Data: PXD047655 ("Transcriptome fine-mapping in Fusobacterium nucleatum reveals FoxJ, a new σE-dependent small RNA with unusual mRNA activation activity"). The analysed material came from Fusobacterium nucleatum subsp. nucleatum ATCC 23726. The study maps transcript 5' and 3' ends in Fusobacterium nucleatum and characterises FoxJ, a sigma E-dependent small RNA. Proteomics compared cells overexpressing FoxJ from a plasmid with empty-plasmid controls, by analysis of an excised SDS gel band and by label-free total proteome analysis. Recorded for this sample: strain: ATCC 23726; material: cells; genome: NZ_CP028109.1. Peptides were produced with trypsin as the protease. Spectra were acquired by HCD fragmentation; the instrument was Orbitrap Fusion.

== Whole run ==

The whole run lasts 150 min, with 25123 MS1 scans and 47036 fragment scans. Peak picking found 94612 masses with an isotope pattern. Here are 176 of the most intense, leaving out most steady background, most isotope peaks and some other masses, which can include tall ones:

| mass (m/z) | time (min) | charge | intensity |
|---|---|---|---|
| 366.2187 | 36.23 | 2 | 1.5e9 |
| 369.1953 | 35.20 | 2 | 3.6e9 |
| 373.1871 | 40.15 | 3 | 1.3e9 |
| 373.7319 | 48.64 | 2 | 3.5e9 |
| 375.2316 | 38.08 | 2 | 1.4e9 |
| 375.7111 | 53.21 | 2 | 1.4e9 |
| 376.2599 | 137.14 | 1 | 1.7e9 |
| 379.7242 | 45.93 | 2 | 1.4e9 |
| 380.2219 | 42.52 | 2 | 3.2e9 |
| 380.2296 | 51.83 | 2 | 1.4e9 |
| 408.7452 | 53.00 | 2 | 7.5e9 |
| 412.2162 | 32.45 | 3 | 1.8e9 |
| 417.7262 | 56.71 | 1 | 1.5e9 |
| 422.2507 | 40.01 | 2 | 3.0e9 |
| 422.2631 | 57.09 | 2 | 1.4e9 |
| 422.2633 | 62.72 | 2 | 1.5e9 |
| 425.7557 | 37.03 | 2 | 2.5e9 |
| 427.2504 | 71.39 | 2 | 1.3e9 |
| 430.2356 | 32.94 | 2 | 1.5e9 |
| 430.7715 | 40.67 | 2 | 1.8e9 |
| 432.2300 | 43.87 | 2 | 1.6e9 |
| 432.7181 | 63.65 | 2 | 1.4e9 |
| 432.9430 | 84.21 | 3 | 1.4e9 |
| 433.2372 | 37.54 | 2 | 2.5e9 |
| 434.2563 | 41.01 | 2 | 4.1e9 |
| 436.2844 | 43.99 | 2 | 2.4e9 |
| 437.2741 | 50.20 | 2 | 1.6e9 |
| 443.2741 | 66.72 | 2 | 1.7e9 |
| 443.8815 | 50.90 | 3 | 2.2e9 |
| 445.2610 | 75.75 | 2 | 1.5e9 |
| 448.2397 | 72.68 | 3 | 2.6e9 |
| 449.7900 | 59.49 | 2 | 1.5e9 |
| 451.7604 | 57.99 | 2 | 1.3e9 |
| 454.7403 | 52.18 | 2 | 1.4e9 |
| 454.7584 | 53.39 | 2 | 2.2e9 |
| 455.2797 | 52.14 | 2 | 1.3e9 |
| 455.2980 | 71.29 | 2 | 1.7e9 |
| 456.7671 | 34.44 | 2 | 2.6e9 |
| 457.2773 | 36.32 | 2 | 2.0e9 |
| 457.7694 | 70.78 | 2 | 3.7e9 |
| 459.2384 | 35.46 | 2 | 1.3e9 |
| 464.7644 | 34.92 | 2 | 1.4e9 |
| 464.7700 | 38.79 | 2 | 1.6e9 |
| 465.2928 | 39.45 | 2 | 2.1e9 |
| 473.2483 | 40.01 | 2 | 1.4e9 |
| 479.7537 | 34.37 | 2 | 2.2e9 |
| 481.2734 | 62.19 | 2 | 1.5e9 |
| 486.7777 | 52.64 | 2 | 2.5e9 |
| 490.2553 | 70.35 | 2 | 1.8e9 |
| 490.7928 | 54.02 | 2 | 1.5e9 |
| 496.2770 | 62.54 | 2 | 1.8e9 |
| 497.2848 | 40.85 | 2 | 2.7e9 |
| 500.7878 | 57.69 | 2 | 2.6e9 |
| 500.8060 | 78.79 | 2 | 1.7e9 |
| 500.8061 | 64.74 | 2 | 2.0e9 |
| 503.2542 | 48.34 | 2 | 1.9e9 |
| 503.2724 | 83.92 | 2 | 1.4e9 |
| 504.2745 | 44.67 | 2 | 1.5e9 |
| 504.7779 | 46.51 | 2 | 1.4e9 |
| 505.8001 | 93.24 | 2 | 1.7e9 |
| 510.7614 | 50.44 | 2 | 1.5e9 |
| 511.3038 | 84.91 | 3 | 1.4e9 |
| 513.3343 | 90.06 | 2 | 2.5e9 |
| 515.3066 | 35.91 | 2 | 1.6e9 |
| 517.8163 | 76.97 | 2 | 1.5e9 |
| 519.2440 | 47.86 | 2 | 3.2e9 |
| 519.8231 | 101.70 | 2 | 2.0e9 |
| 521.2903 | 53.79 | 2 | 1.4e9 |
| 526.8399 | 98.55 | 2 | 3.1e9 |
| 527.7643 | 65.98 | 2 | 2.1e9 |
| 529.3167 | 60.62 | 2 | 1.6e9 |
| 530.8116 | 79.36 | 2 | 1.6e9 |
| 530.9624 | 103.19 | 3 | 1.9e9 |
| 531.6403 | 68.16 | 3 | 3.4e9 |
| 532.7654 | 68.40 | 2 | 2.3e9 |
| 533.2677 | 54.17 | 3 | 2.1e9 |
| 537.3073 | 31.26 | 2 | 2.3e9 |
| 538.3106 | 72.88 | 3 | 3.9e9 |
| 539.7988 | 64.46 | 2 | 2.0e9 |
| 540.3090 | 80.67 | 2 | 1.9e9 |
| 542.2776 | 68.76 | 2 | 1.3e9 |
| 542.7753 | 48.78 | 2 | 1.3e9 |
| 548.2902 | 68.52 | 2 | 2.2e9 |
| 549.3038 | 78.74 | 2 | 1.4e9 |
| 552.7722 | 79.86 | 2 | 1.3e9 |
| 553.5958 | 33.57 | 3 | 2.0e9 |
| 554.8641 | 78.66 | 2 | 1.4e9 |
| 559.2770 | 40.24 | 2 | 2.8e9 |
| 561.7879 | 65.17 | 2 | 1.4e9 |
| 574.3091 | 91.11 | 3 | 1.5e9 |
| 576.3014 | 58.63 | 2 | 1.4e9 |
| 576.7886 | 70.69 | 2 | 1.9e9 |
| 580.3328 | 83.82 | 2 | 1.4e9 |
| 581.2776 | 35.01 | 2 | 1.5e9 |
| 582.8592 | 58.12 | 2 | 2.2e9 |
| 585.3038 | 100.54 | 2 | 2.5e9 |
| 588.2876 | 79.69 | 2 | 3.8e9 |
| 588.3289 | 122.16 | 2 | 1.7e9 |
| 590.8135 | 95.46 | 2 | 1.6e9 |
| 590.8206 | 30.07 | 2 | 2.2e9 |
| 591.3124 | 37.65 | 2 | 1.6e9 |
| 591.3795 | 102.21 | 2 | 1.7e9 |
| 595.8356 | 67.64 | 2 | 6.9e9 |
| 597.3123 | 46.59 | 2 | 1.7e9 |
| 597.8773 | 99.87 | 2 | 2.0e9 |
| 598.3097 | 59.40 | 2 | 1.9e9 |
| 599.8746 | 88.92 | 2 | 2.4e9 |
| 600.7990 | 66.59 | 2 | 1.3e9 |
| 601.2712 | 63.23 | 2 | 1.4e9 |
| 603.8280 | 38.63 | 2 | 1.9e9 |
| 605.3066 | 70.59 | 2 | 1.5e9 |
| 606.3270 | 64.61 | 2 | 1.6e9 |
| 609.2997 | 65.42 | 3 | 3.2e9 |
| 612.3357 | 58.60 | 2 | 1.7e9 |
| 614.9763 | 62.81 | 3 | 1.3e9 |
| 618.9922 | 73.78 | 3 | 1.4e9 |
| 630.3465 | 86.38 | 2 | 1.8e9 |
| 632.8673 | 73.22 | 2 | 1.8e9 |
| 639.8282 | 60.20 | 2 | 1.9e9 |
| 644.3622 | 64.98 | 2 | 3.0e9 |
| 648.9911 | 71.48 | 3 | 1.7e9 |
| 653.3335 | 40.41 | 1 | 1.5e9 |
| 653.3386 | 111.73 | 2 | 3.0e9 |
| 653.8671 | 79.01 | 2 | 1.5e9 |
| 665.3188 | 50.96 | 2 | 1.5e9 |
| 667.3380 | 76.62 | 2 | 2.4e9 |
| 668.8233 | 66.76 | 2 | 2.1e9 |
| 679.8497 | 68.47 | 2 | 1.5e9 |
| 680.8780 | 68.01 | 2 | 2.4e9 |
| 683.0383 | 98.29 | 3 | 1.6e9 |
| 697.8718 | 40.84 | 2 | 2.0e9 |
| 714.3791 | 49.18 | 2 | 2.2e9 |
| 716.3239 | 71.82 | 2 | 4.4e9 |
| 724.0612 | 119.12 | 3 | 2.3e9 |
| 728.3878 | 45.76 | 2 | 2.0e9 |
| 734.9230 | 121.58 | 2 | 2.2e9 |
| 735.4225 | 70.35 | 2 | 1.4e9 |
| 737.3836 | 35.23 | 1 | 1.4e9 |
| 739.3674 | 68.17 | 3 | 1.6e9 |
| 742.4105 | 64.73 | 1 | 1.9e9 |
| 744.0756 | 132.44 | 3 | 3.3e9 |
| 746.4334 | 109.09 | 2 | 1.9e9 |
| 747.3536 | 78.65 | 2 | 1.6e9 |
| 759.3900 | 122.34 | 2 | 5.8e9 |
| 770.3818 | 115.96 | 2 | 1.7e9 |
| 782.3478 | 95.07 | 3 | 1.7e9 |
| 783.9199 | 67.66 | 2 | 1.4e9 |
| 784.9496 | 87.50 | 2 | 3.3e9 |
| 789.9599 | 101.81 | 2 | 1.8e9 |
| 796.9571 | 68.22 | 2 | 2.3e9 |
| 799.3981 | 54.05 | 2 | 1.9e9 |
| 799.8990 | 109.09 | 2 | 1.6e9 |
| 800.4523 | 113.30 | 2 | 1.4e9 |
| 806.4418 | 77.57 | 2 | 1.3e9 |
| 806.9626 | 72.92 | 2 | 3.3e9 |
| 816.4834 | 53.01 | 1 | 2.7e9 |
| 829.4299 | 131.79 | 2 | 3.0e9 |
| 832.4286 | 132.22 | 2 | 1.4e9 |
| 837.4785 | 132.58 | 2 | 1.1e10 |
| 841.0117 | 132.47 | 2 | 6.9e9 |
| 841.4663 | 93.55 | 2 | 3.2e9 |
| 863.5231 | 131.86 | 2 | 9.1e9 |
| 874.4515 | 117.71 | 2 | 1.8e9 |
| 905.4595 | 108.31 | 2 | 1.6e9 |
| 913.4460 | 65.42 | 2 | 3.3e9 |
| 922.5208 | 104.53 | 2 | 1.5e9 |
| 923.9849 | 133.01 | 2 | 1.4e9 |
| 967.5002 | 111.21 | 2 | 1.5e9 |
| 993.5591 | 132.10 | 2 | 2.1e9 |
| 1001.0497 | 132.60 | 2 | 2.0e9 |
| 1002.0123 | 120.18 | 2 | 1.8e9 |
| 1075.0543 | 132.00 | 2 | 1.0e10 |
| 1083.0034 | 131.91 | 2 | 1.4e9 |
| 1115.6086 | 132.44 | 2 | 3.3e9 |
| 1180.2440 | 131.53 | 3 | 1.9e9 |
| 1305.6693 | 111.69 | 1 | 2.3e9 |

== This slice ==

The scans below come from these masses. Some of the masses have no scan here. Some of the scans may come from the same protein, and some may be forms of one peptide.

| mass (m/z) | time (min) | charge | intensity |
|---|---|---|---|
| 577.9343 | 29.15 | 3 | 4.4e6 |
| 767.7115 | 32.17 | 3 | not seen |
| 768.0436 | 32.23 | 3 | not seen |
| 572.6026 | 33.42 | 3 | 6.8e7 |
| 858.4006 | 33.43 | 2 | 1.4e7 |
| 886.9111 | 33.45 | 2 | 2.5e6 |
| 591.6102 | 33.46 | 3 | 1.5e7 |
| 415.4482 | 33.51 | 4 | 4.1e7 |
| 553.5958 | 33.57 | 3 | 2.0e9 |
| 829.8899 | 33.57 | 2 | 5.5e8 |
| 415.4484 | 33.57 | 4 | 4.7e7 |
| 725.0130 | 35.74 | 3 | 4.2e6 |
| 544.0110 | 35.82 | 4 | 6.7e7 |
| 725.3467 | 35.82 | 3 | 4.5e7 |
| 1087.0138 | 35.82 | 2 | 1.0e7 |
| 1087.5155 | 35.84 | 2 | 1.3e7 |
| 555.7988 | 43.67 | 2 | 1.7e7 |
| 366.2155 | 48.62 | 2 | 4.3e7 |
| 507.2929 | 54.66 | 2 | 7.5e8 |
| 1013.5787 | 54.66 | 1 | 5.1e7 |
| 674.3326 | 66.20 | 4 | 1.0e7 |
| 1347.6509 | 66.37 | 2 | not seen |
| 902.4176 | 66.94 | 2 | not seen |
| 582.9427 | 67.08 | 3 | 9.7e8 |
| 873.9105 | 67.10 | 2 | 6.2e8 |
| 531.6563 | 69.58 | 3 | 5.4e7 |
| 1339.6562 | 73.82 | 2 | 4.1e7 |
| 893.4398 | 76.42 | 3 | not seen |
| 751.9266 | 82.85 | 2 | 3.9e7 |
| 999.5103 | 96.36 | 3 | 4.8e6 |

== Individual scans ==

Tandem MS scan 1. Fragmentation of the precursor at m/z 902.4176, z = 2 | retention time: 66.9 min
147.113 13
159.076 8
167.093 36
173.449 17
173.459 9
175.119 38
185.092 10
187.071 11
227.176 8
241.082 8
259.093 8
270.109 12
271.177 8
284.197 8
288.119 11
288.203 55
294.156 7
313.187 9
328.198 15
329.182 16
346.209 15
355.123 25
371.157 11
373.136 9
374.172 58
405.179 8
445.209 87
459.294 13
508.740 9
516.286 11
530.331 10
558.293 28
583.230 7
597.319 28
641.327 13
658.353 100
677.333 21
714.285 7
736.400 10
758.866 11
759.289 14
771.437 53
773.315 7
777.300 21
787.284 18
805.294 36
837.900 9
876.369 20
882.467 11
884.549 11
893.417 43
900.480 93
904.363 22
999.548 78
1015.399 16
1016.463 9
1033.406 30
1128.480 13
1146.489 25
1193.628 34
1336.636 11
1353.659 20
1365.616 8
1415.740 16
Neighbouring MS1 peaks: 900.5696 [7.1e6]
Possible sequences:
1. EGTYC(cam)H(cam)VELPSGELR	0.90
Protein: Large ribosomal subunit protein uL2 (rplB, Q8RIF8)
Peak assignments: 175.119: y1; 288.203: y2; 658.353: y6; 771.437: y7; 900.480: y8; 999.548: y9; 1193.628: y10; 597.319: y10^2; 1353.659: y11; 677.333: y11^2; 758.866: y12^2; 837.900: y14^2; 187.071: b2; 288.119: b3; 805.294: b6; 904.363: b7; 1033.406: b8; 1146.489: b9; 271.177: y2-17; 641.327: y6-17; 882.467: y8-18; 1336.636: y11-17; 270.109: b3-18; 787.284: b6-18; 1015.399: b8-18; 1128.480: b9-18; 159.076: a2; 777.300: a6; 876.369: a7; 893.417: prec-18^2; 185.092: internal PS; 294.156: internal H(cam)V; 371.157: internal PSGE; 583.230: internal C(cam)H(cam)VE

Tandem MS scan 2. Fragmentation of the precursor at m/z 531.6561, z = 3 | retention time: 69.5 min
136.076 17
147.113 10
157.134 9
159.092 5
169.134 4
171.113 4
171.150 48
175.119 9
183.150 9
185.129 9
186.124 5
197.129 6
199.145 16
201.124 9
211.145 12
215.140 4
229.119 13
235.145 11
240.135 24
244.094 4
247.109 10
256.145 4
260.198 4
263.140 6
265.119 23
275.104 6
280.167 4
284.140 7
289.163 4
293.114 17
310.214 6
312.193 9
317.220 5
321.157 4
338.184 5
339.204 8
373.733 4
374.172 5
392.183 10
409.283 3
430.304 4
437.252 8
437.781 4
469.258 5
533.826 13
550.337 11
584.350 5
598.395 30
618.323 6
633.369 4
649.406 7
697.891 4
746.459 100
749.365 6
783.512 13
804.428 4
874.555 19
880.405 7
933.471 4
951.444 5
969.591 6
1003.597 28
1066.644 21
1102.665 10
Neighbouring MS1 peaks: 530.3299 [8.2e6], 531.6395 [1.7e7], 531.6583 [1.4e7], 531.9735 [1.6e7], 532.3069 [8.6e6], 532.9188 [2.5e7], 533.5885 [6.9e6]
Possible sequences:
1. KSPLTPWGKPALGIK	0.99
Protein: Large ribosomal subunit protein uL2 (rplB, Q8RIF8)
Peak assignments: 147.113: y1; 260.198: y2; 317.220: y3; 430.304: y4; 598.395: y6; 783.512: y8; 969.591: y9; 1066.644: y10; 533.826: y10^2; 584.350: y11^2; 159.092: imm. W
Probably mixed in: VVEYVEKPVIVYR/3 at m/z 531.64, with 175.119: y1; 199.145: b2; 338.184: y2; 437.252: y3; 550.337: y4; 649.406: y5; 746.459: y6; 874.555: y7; 1003.597: y8; 1102.665: y9

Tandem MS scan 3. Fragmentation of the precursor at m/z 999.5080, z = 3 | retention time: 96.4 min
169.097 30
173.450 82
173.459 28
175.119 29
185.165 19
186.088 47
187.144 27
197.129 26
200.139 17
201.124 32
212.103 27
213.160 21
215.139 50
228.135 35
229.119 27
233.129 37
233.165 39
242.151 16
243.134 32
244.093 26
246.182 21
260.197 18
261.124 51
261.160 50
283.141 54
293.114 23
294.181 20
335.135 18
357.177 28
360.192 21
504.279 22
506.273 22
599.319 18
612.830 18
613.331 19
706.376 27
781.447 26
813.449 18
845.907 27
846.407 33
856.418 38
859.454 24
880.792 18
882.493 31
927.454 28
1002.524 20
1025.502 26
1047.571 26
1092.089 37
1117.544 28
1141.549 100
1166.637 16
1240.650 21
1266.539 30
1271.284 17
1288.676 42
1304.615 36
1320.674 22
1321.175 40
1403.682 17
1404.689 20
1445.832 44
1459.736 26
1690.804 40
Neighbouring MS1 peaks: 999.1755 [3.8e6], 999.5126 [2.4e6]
Possible sequences: unknown

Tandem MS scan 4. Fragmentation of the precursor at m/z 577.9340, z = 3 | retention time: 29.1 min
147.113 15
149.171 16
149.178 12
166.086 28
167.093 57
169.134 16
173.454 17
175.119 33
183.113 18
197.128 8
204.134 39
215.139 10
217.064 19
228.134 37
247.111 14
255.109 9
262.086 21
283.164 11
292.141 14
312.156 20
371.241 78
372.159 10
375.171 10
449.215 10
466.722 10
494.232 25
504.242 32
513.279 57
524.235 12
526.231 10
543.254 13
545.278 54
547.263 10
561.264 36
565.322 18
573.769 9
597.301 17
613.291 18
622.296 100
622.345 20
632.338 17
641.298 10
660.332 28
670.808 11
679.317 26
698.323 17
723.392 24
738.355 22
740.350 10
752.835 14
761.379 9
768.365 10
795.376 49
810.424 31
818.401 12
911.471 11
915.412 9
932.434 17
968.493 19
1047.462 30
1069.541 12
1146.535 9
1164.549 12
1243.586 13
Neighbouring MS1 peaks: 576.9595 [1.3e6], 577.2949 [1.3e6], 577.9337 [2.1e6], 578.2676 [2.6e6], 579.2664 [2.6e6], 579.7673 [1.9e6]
Possible sequences:
1. GAVM(ox)NPVDHPHGGGE(cam)GK	0.20
2. GAVM(ox)NPVDHPH(cam)GGGEGK	0.10
These differ only in where the modification sits.
Protein: Large ribosomal subunit protein uL2 (rplB, Q8RIF8), if the peptide is right
Peak assignments (best match): 147.113: y1; 204.134: y2; 504.242: y5; 561.264: y6; 698.323: y7; 795.376: y8; 932.434: y9; 466.722: y9^2; 1047.462: y10; 524.235: y10^2; 1146.535: y11; 573.769: y11^2; 1243.586: y12; 622.296: y12^2; 679.317: y13^2; 752.835: y14^2; 228.134: b3; 375.171: b4; 543.254: y6-18; 915.412: y9-17; 613.291: y12-18^2; 670.808: y13-17^2; 1164.549: b12-64; 292.141: internal PHG; 312.156: internal PVD; 449.215: internal PVDH

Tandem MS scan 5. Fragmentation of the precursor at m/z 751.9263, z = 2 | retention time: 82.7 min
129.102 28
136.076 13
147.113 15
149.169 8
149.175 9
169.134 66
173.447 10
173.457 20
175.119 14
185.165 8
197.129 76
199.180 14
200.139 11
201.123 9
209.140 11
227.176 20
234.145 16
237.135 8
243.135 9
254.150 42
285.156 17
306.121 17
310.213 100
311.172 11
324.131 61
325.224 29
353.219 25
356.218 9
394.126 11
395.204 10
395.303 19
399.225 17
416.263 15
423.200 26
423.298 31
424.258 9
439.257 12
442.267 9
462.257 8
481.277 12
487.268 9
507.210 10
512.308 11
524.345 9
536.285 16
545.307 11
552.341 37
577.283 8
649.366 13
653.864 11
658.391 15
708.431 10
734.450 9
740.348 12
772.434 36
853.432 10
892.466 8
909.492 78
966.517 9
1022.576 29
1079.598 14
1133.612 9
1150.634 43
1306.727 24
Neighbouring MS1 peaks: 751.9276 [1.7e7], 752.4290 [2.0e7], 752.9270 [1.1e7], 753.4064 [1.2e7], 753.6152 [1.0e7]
Possible sequences:
1. PVGVQIHNIELQR	0.99
Protein: Large ribosomal subunit protein uL2 (rplB, Q8RIF8)
Peak assignments: 175.119: y1; 416.263: y3; 545.307: y4; 658.391: y5; 772.434: y6; 909.492: y7; 1022.576: y8; 1150.634: y9; 1306.727: y11; 653.864: y11^2; 197.129: b2; 254.150: b3; 353.219: b4; 481.277: b5; 892.466: y7-17; 1133.612: y9-17; 169.134: a2; 325.224: a4; 285.156: internal GVQ; 356.218: internal IEL

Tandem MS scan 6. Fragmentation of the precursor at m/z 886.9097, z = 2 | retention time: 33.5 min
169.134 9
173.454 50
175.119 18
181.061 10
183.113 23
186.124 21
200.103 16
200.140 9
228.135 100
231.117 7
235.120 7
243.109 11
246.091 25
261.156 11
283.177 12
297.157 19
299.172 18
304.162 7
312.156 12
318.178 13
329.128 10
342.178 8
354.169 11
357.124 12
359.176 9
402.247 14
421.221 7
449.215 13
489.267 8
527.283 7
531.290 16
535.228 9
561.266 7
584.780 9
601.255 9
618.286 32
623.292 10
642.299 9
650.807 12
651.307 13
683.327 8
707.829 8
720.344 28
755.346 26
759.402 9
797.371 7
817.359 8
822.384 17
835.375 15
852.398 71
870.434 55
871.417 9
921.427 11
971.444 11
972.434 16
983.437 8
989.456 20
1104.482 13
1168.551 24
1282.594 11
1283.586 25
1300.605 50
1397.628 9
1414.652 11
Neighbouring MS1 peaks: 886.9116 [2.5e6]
Possible sequences:
1. GAVMNPVDHPHGGGEGKN	0.99
Protein: Large ribosomal subunit protein uL2 (rplB, Q8RIF8)
Peak assignments: 261.156: y2; 318.178: y3; 561.266: y6; 618.286: y7; 755.346: y8; 852.398: y9; 989.456: y10; 1104.482: y11; 1300.605: y13; 650.807: y13^2; 1414.652: y14; 707.829: y14^2; 228.135: b3; 359.176: b4; 921.427: b9; 601.255: y7-17; 835.375: y9-17; 971.444: y10-18; 972.434: y10-17; 1282.594: y13-18; 1283.586: y13-17; 642.299: y13-17^2; 1397.628: y14-17; 200.140: a3; 186.124: internal GK; 231.117: internal VM; 235.120: internal HP; 246.091: internal MN; 312.156: internal PVD; 449.215: internal PVDH; 535.228: internal PHGGGE; 683.327: internal PVDHPH; 651.307: y13^2 isotope

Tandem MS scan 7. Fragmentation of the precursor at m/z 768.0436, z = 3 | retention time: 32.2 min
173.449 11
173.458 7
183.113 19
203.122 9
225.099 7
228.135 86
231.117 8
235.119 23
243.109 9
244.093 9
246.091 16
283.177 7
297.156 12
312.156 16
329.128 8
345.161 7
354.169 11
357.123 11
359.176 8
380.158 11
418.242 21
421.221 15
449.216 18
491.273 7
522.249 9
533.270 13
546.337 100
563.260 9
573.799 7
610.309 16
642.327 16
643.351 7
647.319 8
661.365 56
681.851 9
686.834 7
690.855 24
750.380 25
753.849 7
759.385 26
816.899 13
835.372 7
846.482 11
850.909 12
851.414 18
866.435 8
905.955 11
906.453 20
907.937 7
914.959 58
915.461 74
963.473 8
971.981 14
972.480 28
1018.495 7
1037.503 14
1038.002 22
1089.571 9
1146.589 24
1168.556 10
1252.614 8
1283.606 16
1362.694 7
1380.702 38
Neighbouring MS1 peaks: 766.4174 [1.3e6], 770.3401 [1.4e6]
Possible sequences:
1. GAVMNPVDHPHGGGEGKN(deam)SVGRK via the M+1 peak	0.35
Protein: Large ribosomal subunit protein uL2 (rplB, Q8RIF8), if the peptide is right
Peak assignments: 546.337: y5; 661.365: y6; 846.482: y8; 1089.571: y11; 1146.589: y12; 573.799: y12^2; 642.327: y13^2; 1380.702: y14; 690.855: y14^2; 759.385: y15^2; 816.899: y16^2; 866.435: y17^2; 914.959: y18^2; 971.981: y19^2; 1037.503: y20^2; 228.135: b3; 359.176: b4; 643.351: y6-18; 1362.694: y14-18; 681.851: y14-18^2; 750.380: y15-18^2; 905.955: y18-18^2; 906.453: y18-17^2; 963.473: y19-17^2; 203.122: internal VM-28; 231.117: internal VM; 235.119: internal HP; 244.093: internal GGE; 246.091: internal MN; 312.156: internal PVD; 345.161: internal VMN; 449.216: internal PVDH; 915.461: y18^2 isotope; 972.480: y19^2 isotope; 1038.002: y20^2 isotope

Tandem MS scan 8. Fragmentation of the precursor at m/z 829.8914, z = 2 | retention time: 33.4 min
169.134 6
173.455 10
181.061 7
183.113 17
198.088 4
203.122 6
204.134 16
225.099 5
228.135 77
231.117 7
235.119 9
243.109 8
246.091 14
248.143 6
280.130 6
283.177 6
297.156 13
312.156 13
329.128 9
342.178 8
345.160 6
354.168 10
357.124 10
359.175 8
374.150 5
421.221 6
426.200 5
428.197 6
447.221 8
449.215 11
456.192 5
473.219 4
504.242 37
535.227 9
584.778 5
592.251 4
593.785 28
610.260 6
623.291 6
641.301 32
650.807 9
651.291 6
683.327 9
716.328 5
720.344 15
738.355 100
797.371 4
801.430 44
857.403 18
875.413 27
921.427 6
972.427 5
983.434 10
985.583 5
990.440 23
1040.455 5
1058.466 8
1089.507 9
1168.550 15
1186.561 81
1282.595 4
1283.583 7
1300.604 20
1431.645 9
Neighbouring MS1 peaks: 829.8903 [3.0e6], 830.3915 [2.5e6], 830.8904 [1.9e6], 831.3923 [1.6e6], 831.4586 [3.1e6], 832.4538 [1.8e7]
Against scan 6, this peptide measures about 114.04 Da lighter. Recurring here: that scan's b3, b4 and b9. Moved by the same mass: scan 6's y3 to 204.134 (y2 here), y6 to 447.221 (y5 here), y7 to 504.242 (y6 here), y8 to 641.301 (y7 here), y9 to 738.355 (y8 here).
Possible sequences:
1. GAVMNPVDHPHGGGEGK	0.99
Protein: Large ribosomal subunit protein uL2 (rplB, Q8RIF8)
Peak assignments: 204.134: y2; 447.221: y5; 504.242: y6; 641.301: y7; 738.355: y8; 875.413: y9; 990.440: y10; 1089.507: y11; 1186.561: y12; 593.785: y12^2; 1300.604: y13; 650.807: y13^2; 1431.645: y14; 716.328: y14^2; 228.135: b3; 359.175: b4; 473.219: b5; 921.427: b9; 623.291: y7-18; 720.344: y8-18; 857.403: y9-18; 972.427: y10-18; 1168.550: y12-18; 584.778: y12-18^2; 1282.595: y13-18; 1283.583: y13-17; 456.192: b5-17; 203.122: internal VM-28; 231.117: internal VM; 235.119: internal HP; 246.091: internal MN; 312.156: internal PVD; 345.160: internal VMN; 426.200: internal NPVD; 449.215: internal PVDH; 535.227: internal PHGGGE; 683.327: internal PVDHPH

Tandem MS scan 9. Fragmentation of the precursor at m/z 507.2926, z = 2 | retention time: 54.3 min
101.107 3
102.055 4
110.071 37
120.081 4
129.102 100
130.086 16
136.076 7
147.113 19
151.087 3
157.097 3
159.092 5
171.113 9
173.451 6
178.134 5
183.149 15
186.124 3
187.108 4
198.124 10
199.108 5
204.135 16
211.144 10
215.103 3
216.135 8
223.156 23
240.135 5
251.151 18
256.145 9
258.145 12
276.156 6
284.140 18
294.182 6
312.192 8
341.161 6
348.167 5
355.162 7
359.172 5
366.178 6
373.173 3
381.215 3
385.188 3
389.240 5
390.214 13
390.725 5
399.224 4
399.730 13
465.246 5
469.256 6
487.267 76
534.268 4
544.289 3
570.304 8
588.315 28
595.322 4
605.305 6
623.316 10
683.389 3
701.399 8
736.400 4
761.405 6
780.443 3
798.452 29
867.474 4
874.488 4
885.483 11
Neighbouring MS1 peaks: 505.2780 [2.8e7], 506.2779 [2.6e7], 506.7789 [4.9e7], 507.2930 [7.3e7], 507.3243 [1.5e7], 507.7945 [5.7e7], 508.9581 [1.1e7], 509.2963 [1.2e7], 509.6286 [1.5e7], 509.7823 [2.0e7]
Against scan 2, the neutral mass is about 579.38 Da lighter. Recurring here: scan 2's y1. Shifted by that mass: scan 2's y8 to 204.135 (y2 here), y9 to 390.214 (y3 here), y10 to 487.267 (y4 here).
Possible sequences:
1. KSPLTPWGK	0.99
Protein: Large ribosomal subunit protein uL2 (rplB, Q8RIF8)
Peak assignments: 147.113: y1; 204.135: y2; 390.214: y3; 487.267: y4; 588.315: y5; 701.399: y6; 798.452: y7; 399.730: y7^2; 885.483: y8; 216.135: b2; 867.474: b8; 129.102: y1-18; 130.086: y1-17; 186.124: y2-18; 187.108: y2-17; 469.256: y4-18; 570.304: y5-18; 683.389: y6-18; 780.443: y7-18; 390.725: y7-18^2; 198.124: b2-18; 199.108: b2-17; 101.107: a1; 183.149: internal PL-28; 211.144: internal PL; 256.145: internal PW-28; 284.140: internal PW; 294.182: internal PLT-18; 312.192: internal PLT; 341.161: internal PWG; 385.188: internal TPW; 399.224: internal SPLT; 595.322: internal PLTPW; 159.092: imm. W

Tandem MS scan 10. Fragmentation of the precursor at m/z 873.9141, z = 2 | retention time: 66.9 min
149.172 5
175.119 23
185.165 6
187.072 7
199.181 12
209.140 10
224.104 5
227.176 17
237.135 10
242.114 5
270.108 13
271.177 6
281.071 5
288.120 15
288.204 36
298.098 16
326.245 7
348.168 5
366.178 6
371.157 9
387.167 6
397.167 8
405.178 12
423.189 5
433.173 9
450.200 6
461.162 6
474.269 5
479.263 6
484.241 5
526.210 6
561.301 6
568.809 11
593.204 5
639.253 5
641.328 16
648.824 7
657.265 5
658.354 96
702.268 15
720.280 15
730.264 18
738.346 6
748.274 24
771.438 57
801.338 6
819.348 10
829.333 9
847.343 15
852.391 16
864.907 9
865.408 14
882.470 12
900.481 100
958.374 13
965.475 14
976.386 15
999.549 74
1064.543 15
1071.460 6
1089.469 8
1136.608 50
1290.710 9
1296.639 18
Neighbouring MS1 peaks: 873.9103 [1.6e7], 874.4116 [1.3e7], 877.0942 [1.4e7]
Relative to scan 1, this peptide measures about 57.01 Da lighter. Shared peaks include scan 1's b2, b3, y1, y2, y6, y7, y8 and y9. Shifted by that mass: scan 1's b6 to 748.274, b7 to 847.343, b8 to 976.386, b9 to 1089.469, y10 to 1136.608.
Possible sequences:
1. EGTYC(cam)HVELPSGELR	0.99
Protein: Large ribosomal subunit protein uL2 (rplB, Q8RIF8)
Peak assignments: 175.119: y1; 288.204: y2; 474.269: y4; 561.301: y5; 658.354: y6; 771.438: y7; 900.481: y8; 999.549: y9; 1136.608: y10; 568.809: y10^2; 1296.639: y11; 648.824: y11^2; 187.072: b2; 288.120: b3; 748.274: b6; 847.343: b7; 976.386: b8; 1089.469: b9; 271.177: y2-17; 641.328: y6-17; 882.470: y8-18; 270.108: b3-18; 433.173: b4-18; 593.204: b5-18; 730.264: b6-18; 829.333: b7-18; 958.374: b8-18; 1071.460: b9-18; 720.280: a6; 819.348: a7; 864.907: prec-18^2; 209.140: internal HV-28; 224.104: internal PSG-18; 237.135: internal HV; 242.114: internal PSG; 298.098: internal C(cam)H; 348.168: internal HVE-18; 366.178: internal HVE; 371.157: internal PSGE; 397.167: internal C(cam)HV; 461.162: internal YC(cam)H; 479.263: internal HVEL; 484.241: internal PSGEL; 526.210: internal C(cam)HVE; 865.408: prec-18^2 isotope

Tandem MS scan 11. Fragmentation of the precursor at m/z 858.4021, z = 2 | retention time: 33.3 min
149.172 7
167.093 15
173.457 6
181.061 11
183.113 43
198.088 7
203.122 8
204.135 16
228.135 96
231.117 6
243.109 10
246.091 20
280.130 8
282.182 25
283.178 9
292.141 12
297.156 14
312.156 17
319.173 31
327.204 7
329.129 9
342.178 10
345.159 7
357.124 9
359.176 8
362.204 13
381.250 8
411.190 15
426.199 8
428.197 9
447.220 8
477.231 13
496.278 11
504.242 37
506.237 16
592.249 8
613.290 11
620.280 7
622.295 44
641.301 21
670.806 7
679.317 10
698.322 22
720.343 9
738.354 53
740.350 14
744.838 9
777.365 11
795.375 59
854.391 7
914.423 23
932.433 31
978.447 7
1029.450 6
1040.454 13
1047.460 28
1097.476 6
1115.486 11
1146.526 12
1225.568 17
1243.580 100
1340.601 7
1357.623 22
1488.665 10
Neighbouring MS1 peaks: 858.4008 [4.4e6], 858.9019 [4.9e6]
Relative to scan 8, this peptide measures about 57.02 Da heavier. The peaks in common include scan 8's b3, b4, y2, y5, y6, y7 and y8. Moved by the same mass: scan 8's b9 to 978.447, y9 to 932.433, y10 to 1047.460, y11 to 1146.526, y12 to 1243.580.
Possible sequences:
1. GAVMNPVDH(cam)PHGGGEGK	0.70
2. GAVMNPVDHPH(cam)GGGEGK	0.05
These differ only in where the modification sits.
Protein: Large ribosomal subunit protein uL2 (rplB, Q8RIF8), if the peptide is right
Peak assignments (best match): 204.135: y2; 447.220: y5; 504.242: y6; 641.301: y7; 738.354: y8; 932.433: y9; 1047.460: y10; 1146.526: y11; 1243.580: y12; 622.295: y12^2; 1357.623: y13; 679.317: y13^2; 1488.665: y14; 744.838: y14^2; 228.135: b3; 359.176: b4; 978.447: b9; 720.343: y8-18; 914.423: y9-18; 1029.450: y10-18; 1225.568: y12-18; 613.290: y12-18^2; 1340.601: y13-17; 670.806: y13-17^2; 203.122: internal VM-28; 231.117: internal VM; 246.091: internal MN; 292.141: internal H(cam)P; 312.156: internal PVD; 345.159: internal VMN; 426.199: internal NPVD; 506.237: internal PVDH(cam); 740.350: internal PVDH(cam)PH

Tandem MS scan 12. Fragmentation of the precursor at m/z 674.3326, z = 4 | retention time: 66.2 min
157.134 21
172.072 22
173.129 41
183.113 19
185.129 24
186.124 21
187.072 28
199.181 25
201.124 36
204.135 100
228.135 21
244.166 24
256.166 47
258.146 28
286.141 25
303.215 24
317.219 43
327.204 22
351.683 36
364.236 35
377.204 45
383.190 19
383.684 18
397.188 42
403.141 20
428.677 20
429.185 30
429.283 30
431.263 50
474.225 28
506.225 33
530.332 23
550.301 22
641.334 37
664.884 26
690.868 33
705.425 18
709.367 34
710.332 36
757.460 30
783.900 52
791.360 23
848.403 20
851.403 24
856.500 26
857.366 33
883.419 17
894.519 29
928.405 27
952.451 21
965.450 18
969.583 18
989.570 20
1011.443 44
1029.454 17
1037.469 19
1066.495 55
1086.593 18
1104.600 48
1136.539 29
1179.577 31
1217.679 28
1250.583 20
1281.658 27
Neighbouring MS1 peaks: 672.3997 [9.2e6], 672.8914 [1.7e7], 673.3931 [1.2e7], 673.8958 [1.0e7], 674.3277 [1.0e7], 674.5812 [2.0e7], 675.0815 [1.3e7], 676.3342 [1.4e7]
Possible sequences:
1. LIHGEC(cam)M(ox)ATVGEVGNSEHNLVNIGK	0.50
2. LIHGEC(cam)M(ox)ATVGEVGNSEHNLVNLGK	0.50
These differ only by I and L, which have the same mass.
Protein: Large ribosomal subunit protein uL2 (rplB, Q8RIF8)
Peak assignments (best match): 204.135: y2; 317.219: y3; 431.263: y4; 530.332: y5; 757.460: y7; 894.519: y8; 1281.658: y12; 641.334: y12^2; 690.868: y13^2; 783.900: y15^2; 364.236: b3; 550.301: b5; 710.332: b6; 857.366: b7; 429.185: b7^2; 928.405: b8; 1029.454: b9; 186.124: y2-18; 965.450: b9-64; 1011.443: b9-18; 506.225: b9-18^2; 1250.583: b12-64; 199.181: a2; 258.146: internal TVG; 286.141: internal VGE; 327.204: internal NLV

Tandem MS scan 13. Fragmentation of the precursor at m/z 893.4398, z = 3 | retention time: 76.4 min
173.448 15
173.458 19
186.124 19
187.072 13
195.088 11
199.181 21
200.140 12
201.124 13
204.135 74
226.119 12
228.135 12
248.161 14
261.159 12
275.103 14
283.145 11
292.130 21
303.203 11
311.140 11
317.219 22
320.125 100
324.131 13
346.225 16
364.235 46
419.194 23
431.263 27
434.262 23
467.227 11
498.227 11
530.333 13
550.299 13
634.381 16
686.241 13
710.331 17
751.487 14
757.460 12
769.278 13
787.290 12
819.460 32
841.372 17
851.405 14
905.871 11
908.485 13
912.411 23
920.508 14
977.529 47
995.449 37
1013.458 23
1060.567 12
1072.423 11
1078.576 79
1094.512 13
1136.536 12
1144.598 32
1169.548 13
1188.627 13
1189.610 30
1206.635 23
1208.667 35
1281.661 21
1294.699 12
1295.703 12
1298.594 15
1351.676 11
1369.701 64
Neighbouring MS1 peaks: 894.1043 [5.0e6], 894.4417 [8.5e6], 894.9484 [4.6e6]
Possible sequences:
1. LIHGEC(cam)MATVGEVGNSEHNLVNIGK	0.50
2. LIHGEC(cam)MATVGEVGNSEHNLVNLGK	0.50
These differ only by I and L, which have the same mass.
Protein: Large ribosomal subunit protein uL2 (rplB, Q8RIF8)
Peak assignments (best match): 204.135: y2; 317.219: y3; 431.263: y4; 530.333: y5; 757.460: y7; 1281.661: y12; 364.235: b3; 550.299: b5; 710.331: b6; 841.372: b7; 912.411: b8; 1013.458: b9; 1169.548: b11; 1298.594: b12; 186.124: y2-18; 1206.635: y11-18; 346.225: b3-18; 995.449: b9-18; 498.227: b9-18^2; 1094.512: b10-18; 199.181: a2; 324.131: internal HGE

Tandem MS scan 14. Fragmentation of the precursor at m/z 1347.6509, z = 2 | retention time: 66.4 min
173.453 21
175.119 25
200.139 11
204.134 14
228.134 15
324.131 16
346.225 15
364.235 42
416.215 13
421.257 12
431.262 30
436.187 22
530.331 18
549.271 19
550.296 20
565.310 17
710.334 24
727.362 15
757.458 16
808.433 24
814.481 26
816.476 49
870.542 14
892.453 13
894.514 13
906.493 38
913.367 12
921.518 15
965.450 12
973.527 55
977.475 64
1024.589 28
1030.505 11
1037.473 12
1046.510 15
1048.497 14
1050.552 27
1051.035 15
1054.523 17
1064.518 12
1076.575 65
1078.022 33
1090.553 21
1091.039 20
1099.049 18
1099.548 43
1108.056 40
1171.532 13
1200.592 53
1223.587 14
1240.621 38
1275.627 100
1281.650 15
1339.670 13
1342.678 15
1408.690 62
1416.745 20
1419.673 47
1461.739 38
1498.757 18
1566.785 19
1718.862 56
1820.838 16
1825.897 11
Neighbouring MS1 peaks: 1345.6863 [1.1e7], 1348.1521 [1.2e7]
Possible sequences:
1. LIHGEC(cam)M(ox)ATVGEVGNSEHNLVNIGK	0.45
2. LIHGEC(cam)M(ox)ATVGEVGNSEHNLVNLGK	0.45
These differ only by I and L, which have the same mass.
Protein: Large ribosomal subunit protein uL2 (rplB, Q8RIF8)
Peak assignments (best match): 204.134: y2; 431.262: y4; 530.331: y5; 757.458: y7; 894.514: y8; 1281.650: y12; 1566.785: y15; 364.235: b3; 421.257: b4; 550.296: b5; 710.334: b6; 346.225: b3-18; 965.450: b9-64; 1064.518: b10-64

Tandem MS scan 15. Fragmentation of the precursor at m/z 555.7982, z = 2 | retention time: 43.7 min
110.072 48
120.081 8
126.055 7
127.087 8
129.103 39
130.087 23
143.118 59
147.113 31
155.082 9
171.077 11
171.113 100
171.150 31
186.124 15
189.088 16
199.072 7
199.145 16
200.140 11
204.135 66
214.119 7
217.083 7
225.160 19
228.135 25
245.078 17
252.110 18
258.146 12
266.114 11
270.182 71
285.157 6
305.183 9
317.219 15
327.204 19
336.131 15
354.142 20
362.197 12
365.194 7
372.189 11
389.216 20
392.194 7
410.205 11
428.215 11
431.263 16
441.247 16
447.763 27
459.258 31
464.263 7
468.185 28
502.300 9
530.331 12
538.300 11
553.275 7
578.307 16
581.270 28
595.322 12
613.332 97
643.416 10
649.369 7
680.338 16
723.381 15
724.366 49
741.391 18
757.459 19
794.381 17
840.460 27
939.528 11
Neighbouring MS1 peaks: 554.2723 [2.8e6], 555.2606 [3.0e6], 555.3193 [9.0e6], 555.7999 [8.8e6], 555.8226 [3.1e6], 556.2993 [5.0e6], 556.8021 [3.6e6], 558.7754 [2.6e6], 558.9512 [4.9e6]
Possible sequences:
1. SEHNLVNIGK	0.50
2. SEHNLVNLGK	0.50
These differ only by I and L, which have the same mass.
Protein: Large ribosomal subunit protein uL2 (rplB, Q8RIF8)
Peak assignments (best match): 147.113: y1; 204.135: y2; 317.219: y3; 431.263: y4; 530.331: y5; 643.416: y6; 757.459: y7; 447.763: y8^2; 217.083: b2; 354.142: b3; 468.185: b4; 581.270: b5; 680.338: b6; 794.381: b7; 129.103: y1-18; 130.087: y1-17; 186.124: y2-18; 199.072: b2-18; 336.131: b3-18; 189.088: a2; 553.275: a5; 285.157: internal NIG; 327.204: internal NLV; 365.194: internal HNL; 441.247: internal NLVN; 464.263: internal HNLV; 110.072: imm. H

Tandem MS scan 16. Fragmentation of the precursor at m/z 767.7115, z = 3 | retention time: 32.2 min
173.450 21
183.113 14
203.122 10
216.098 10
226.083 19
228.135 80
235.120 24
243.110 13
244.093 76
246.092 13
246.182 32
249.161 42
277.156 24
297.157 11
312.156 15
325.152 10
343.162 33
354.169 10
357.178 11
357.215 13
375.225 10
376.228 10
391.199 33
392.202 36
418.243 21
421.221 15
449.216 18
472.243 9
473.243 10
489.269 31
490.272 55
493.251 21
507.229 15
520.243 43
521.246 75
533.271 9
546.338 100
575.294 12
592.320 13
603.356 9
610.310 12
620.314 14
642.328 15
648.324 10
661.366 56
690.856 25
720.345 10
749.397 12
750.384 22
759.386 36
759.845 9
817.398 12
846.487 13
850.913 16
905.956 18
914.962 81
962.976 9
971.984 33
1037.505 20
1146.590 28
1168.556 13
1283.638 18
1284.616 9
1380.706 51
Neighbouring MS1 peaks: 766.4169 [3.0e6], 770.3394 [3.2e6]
Relative to scan 6, this peptide measures about 528.31 Da heavier. Recurring here: that scan's b3. Shifted by that mass, divided by the ion's charge: scan 6's y3 to 846.487 (y8 here), y7 to 1146.590 (y12 here), y9 to 1380.706 (y14 here), y13^2 to 914.962 (y18^2 here), y14^2 to 971.984 (y19^2 here).
Possible sequences:
1. GAVMNPVDHPHGGGEGKN(deam)SVGRK	0.90
Protein: Large ribosomal subunit protein uL2 (rplB, Q8RIF8)
Peak assignments: 546.338: y5; 661.366: y6; 846.487: y8; 1146.590: y12; 642.328: y13^2; 1380.706: y14; 690.856: y14^2; 759.386: y15^2; 914.962: y18^2; 971.984: y19^2; 1037.505: y20^2; 228.135: b3; 750.384: y15-18^2; 905.956: y18-18^2; 962.976: y19-18^2; 226.083: internal GGE-18; 244.093: internal GGE; 312.156: internal PVD; 449.216: internal PVDH

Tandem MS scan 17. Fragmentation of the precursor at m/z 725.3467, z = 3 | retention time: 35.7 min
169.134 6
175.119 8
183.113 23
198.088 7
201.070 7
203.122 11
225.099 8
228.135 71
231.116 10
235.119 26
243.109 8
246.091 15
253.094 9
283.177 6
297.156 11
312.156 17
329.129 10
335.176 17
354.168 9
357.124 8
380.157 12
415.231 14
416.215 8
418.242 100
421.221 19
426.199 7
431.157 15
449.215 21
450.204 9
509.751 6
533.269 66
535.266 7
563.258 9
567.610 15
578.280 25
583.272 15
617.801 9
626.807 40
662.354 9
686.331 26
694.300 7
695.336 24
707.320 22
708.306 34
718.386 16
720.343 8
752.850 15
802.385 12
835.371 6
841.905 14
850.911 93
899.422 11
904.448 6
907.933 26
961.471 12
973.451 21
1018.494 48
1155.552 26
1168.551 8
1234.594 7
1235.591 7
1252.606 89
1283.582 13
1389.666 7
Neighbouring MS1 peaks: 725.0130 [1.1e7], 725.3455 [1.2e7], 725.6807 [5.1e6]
Possible sequences: not identified

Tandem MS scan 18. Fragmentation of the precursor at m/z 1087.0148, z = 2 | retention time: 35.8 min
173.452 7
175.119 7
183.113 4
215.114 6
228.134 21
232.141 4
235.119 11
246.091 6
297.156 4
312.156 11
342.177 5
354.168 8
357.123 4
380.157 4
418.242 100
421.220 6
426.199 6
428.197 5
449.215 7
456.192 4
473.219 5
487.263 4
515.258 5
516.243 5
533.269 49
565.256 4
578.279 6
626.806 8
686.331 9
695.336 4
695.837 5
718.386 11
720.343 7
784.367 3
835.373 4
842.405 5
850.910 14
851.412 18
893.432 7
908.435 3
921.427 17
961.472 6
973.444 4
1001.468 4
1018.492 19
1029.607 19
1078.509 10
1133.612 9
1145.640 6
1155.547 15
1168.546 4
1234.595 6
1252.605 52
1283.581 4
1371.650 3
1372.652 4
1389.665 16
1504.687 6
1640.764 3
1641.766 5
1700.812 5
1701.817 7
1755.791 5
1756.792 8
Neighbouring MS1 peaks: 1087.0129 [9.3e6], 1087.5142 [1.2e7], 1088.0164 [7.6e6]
Against scan 16, this peptide measures about 128.10 Da lighter. Shared peaks include scan 16's b3. Shifted by that mass, divided by the ion's charge: that scan's y5 to 418.242 (y4 here), y6 to 533.269 (y5 here), y8 to 718.386 (y7 here), y14 to 1252.605 (y13 here), y14^2 to 626.806 (y13^2 here).
Possible sequences:
1. GAVMNPVDHPHGGGEGKN(deam)SVGR	0.99
Protein: Large ribosomal subunit protein uL2 (rplB, Q8RIF8)
Peak assignments: 175.119: y1; 232.141: y2; 418.242: y4; 533.269: y5; 718.386: y7; 961.472: y10; 1252.605: y13; 626.806: y13^2; 1389.665: y14; 695.336: y14^2; 1504.687: y15; 1700.812: y17; 850.910: y17^2; 973.444: y19^2; 228.134: b3; 473.219: b5; 784.367: b8; 921.427: b9; 1155.547: b11; 578.279: b11^2; 1640.764: b17; 1755.791: b18; 215.114: y2-17; 515.258: y5-18; 516.243: y5-17; 1234.595: y13-18; 1371.650: y14-18; 686.331: y14-18^2; 842.405: y17-17^2; 456.192: b5-17; 893.432: a9; 1078.509: prec-17^2; 235.119: internal HP; 246.091: internal MN; 312.156: internal PVD; 426.199: internal NPVD; 449.215: internal PVDH; 695.837: y14^2 isotope; 851.412: y17^2 isotope; 1372.652: y14-18 isotope; 1641.766: b17 isotope; 1701.817: y17 isotope; 1756.792: b18 isotope

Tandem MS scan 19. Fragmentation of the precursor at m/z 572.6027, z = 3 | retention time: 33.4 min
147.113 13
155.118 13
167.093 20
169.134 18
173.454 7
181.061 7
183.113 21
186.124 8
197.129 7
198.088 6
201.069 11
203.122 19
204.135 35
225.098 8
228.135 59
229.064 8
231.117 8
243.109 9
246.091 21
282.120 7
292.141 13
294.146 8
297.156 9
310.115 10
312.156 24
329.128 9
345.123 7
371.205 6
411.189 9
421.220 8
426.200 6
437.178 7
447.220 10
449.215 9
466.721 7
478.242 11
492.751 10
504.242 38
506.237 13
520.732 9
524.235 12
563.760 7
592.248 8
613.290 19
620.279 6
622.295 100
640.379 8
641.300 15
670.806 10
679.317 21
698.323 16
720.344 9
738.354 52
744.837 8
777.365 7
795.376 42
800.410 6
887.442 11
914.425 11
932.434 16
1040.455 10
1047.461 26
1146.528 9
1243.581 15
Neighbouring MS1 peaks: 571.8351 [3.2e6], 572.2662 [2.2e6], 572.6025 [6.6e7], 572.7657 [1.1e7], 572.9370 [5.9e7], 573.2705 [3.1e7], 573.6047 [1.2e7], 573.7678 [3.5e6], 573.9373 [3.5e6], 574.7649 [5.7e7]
Possible sequences:
1. GAVMNPVDH(cam)PHGGGEGK	0.35
2. GAVMNPVDHPH(cam)GGGEGK	0.35
These differ only in where the modification sits.
Protein: Large ribosomal subunit protein uL2 (rplB, Q8RIF8), if the peptide is right
Peak assignments (best match): 147.113: y1; 204.135: y2; 167.093: y3^2; 447.220: y5; 504.242: y6; 641.300: y7; 738.354: y8; 932.434: y9; 466.721: y9^2; 1047.461: y10; 524.235: y10^2; 1146.528: y11; 1243.581: y12; 622.295: y12^2; 679.317: y13^2; 744.837: y14^2; 228.135: b3; 186.124: y2-18; 720.344: y8-18; 914.425: y9-18; 613.290: y12-18^2; 670.806: y13-17^2; 169.134: internal PV-28; 197.129: internal PV; 203.122: internal VM-28; 231.117: internal VM; 246.091: internal MN; 282.120: internal DH(cam)-28; 292.141: internal H(cam)P; 310.115: internal DH(cam); 312.156: internal PVD; 426.200: internal NPVD; 506.237: internal PVDH(cam)

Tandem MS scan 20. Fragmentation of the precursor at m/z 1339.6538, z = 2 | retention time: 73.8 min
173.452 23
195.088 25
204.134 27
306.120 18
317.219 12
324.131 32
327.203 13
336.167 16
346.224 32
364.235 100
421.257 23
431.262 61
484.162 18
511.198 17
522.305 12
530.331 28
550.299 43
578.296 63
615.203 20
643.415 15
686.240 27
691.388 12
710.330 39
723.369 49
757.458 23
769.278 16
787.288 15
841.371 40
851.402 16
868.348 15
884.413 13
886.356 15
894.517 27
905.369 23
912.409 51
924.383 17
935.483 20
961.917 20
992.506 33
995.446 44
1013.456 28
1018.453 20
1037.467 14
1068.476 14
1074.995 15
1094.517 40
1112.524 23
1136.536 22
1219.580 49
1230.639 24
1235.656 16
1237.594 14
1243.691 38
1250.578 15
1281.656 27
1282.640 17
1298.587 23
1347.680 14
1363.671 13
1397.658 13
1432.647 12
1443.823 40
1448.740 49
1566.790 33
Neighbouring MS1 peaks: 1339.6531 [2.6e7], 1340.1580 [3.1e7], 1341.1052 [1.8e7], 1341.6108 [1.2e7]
Possible sequences:
1. LIHGEC(cam)MATVGEVGNSEHNLVNIGK	0.50
2. LIHGEC(cam)MATVGEVGNSEHNLVNLGK	0.50
These differ only by I and L, which have the same mass.
Protein: Large ribosomal subunit protein uL2 (rplB, Q8RIF8)
Peak assignments (best match): 204.134: y2; 317.219: y3; 431.262: y4; 530.331: y5; 643.415: y6; 757.458: y7; 894.517: y8; 1281.656: y12; 1566.790: y15; 364.235: b3; 421.257: b4; 550.299: b5; 710.330: b6; 841.371: b7; 912.409: b8; 1013.456: b9; 1112.524: b10; 1298.587: b12; 1397.658: b13; 1018.453: b19^2; 1074.995: b20^2; 346.224: b3-18; 995.446: b9-18; 1094.517: b10-18; 522.305: a5; 884.413: a8; 195.088: internal HG; 306.120: internal HGE-18; 324.131: internal HGE; 327.203: internal NLV; 484.162: internal HGEC(cam)

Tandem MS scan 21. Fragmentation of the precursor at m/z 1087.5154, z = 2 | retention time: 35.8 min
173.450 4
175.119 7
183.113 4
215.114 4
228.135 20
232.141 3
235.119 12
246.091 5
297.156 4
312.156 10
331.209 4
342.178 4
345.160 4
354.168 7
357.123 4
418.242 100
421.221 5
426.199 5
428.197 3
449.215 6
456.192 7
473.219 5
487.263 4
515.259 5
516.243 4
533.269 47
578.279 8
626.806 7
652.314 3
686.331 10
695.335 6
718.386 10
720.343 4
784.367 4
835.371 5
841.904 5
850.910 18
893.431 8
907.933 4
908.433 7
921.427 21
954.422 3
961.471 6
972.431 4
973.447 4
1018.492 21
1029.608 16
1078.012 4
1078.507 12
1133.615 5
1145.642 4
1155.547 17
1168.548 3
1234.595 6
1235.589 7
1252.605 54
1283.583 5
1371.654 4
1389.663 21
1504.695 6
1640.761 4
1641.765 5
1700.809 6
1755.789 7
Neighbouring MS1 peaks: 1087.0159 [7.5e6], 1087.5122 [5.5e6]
Possible sequences:
1. GAVMNPVDHPHGGGEGKN(deam)SVGR via the M+1 peak	0.90
Protein: Large ribosomal subunit protein uL2 (rplB, Q8RIF8)
Peak assignments: 175.119: y1; 232.141: y2; 331.209: y3; 418.242: y4; 533.269: y5; 718.386: y7; 961.471: y10; 1252.605: y13; 626.806: y13^2; 1389.663: y14; 695.335: y14^2; 1504.695: y15; 1700.809: y17; 850.910: y17^2; 907.933: y18^2; 973.447: y19^2; 228.135: b3; 473.219: b5; 784.367: b8; 921.427: b9; 1155.547: b11; 1640.761: b17; 1755.789: b18; 215.114: y2-17; 515.259: y5-18; 516.243: y5-17; 1234.595: y13-18; 1235.589: y13-17; 1371.654: y14-18; 686.331: y14-18^2; 841.904: y17-18^2; 456.192: b5-17; 652.314: b7-17; 893.431: a9; 1078.012: prec-18^2; 1078.507: prec-17^2; 235.119: internal HP; 246.091: internal MN; 312.156: internal PVD; 345.160: internal VMN; 426.199: internal NPVD; 449.215: internal PVDH; 908.433: y18^2 isotope; 1641.765: b17 isotope

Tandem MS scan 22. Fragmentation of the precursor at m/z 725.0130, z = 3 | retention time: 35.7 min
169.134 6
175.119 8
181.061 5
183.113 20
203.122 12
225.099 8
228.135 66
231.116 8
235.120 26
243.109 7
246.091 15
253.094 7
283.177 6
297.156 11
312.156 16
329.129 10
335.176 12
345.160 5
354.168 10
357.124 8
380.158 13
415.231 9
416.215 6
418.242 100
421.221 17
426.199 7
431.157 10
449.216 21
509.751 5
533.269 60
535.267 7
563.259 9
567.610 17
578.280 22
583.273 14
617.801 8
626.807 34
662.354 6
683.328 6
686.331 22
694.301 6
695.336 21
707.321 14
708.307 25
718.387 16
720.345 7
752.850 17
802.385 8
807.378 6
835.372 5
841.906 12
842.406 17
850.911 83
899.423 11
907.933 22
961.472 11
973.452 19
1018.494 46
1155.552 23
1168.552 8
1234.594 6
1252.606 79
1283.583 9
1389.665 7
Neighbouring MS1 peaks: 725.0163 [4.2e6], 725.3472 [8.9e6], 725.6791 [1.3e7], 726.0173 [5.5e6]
The same neutral mass as scan 18, in a different charge state and at about the same time. Shared peaks include scan 18's y7, y10, y13, y13^2, y14, y14^2, y17^2 and y19^2.
Possible sequences:
1. GAVMNPVDHPHGGGEGKN(deam)SVGR	0.99
Protein: Large ribosomal subunit protein uL2 (rplB, Q8RIF8)
Peak assignments: 175.119: y1; 418.242: y4; 533.269: y5; 718.387: y7; 961.472: y10; 1252.606: y13; 626.807: y13^2; 1389.665: y14; 695.336: y14^2; 752.850: y15^2; 802.385: y16^2; 850.911: y17^2; 907.933: y18^2; 973.452: y19^2; 228.135: b3; 1234.594: y13-18; 617.801: y13-18^2; 686.331: y14-18^2; 841.906: y17-18^2; 842.406: y17-17^2; 899.423: y18-17^2; 203.122: internal VM-28; 225.099: internal DH-28; 231.116: internal VM; 235.120: internal HP; 246.091: internal MN; 253.094: internal DH; 312.156: internal PVD; 345.160: internal VMN; 426.199: internal NPVD; 449.216: internal PVDH; 683.328: internal PVDHPH

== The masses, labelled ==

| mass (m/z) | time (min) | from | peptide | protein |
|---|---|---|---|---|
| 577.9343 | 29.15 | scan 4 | GAVM(ox)NPVDHPHGGGE(cam)GK (only a guess) | rplB, if the peptide is right |
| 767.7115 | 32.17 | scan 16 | GAVMNPVDHPHGGGEGKN(deam)SVGRK | rplB |
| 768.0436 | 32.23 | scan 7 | GAVMNPVDHPHGGGEGKN(deam)SVGRK via the M+1 peak (only a guess) | rplB, if the peptide is right |
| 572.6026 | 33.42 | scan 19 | GAVMNPVDH(cam)PHGGGEGK (only a guess) | rplB, if the peptide is right |
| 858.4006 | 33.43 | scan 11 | GAVMNPVDH(cam)PHGGGEGK (uncertain) | rplB, if the peptide is right |
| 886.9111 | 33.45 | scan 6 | GAVMNPVDHPHGGGEGKN | rplB |
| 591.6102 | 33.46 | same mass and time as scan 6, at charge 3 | GAVMNPVDHPHGGGEGKN | rplB |
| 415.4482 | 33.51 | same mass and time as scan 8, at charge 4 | GAVMNPVDHPHGGGEGK | rplB |
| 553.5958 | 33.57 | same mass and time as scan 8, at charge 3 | GAVMNPVDHPHGGGEGK | rplB |
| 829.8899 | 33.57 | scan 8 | GAVMNPVDHPHGGGEGK | rplB |
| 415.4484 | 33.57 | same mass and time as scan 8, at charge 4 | GAVMNPVDHPHGGGEGK | rplB |
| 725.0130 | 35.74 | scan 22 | GAVMNPVDHPHGGGEGKN(deam)SVGR | rplB |
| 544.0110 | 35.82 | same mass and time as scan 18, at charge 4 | GAVMNPVDHPHGGGEGKN(deam)SVGR | rplB |
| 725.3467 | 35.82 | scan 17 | unassigned | - |
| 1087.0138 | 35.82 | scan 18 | GAVMNPVDHPHGGGEGKN(deam)SVGR | rplB |
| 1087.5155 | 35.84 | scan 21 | GAVMNPVDHPHGGGEGKN(deam)SVGR via the M+1 peak | rplB |
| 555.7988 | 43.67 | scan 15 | SEHNLVNIGK (I or L uncertain) | rplB |
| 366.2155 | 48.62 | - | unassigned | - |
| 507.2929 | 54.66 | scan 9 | KSPLTPWGK | rplB |
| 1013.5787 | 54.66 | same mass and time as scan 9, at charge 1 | KSPLTPWGK | rplB |
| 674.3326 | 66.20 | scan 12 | LIHGEC(cam)M(ox)ATVGEVGNSEHNLVNIGK (I or L uncertain) | rplB |
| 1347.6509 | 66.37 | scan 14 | LIHGEC(cam)M(ox)ATVGEVGNSEHNLVNIGK (I or L uncertain) | rplB |
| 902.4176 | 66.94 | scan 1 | EGTYC(cam)H(cam)VELPSGELR | rplB |
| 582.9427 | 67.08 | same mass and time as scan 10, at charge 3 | EGTYC(cam)HVELPSGELR | rplB |
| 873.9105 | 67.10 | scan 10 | EGTYC(cam)HVELPSGELR | rplB |
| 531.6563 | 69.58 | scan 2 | KSPLTPWGKPALGIK | rplB |
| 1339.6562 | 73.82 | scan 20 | LIHGEC(cam)MATVGEVGNSEHNLVNIGK (I or L uncertain) | rplB |
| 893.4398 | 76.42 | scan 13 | LIHGEC(cam)MATVGEVGNSEHNLVNIGK (I or L uncertain) | rplB |
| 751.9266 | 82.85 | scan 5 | PVGVQIHNIELQR | rplB |
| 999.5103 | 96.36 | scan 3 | unassigned | - |

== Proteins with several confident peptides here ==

- Scans 1, 2, 5, 6, 8, 9, 10, 12, 13, 14, 15, 16, 18, 20, 21 and 22: 10 peptides of Large ribosomal subunit protein uL2 (rplB, Q8RIF8). These scans cover residues 136-148, 168-207 and 222-258 of its 276 residues. Scans 4, 7, 11 and 19 may belong here too.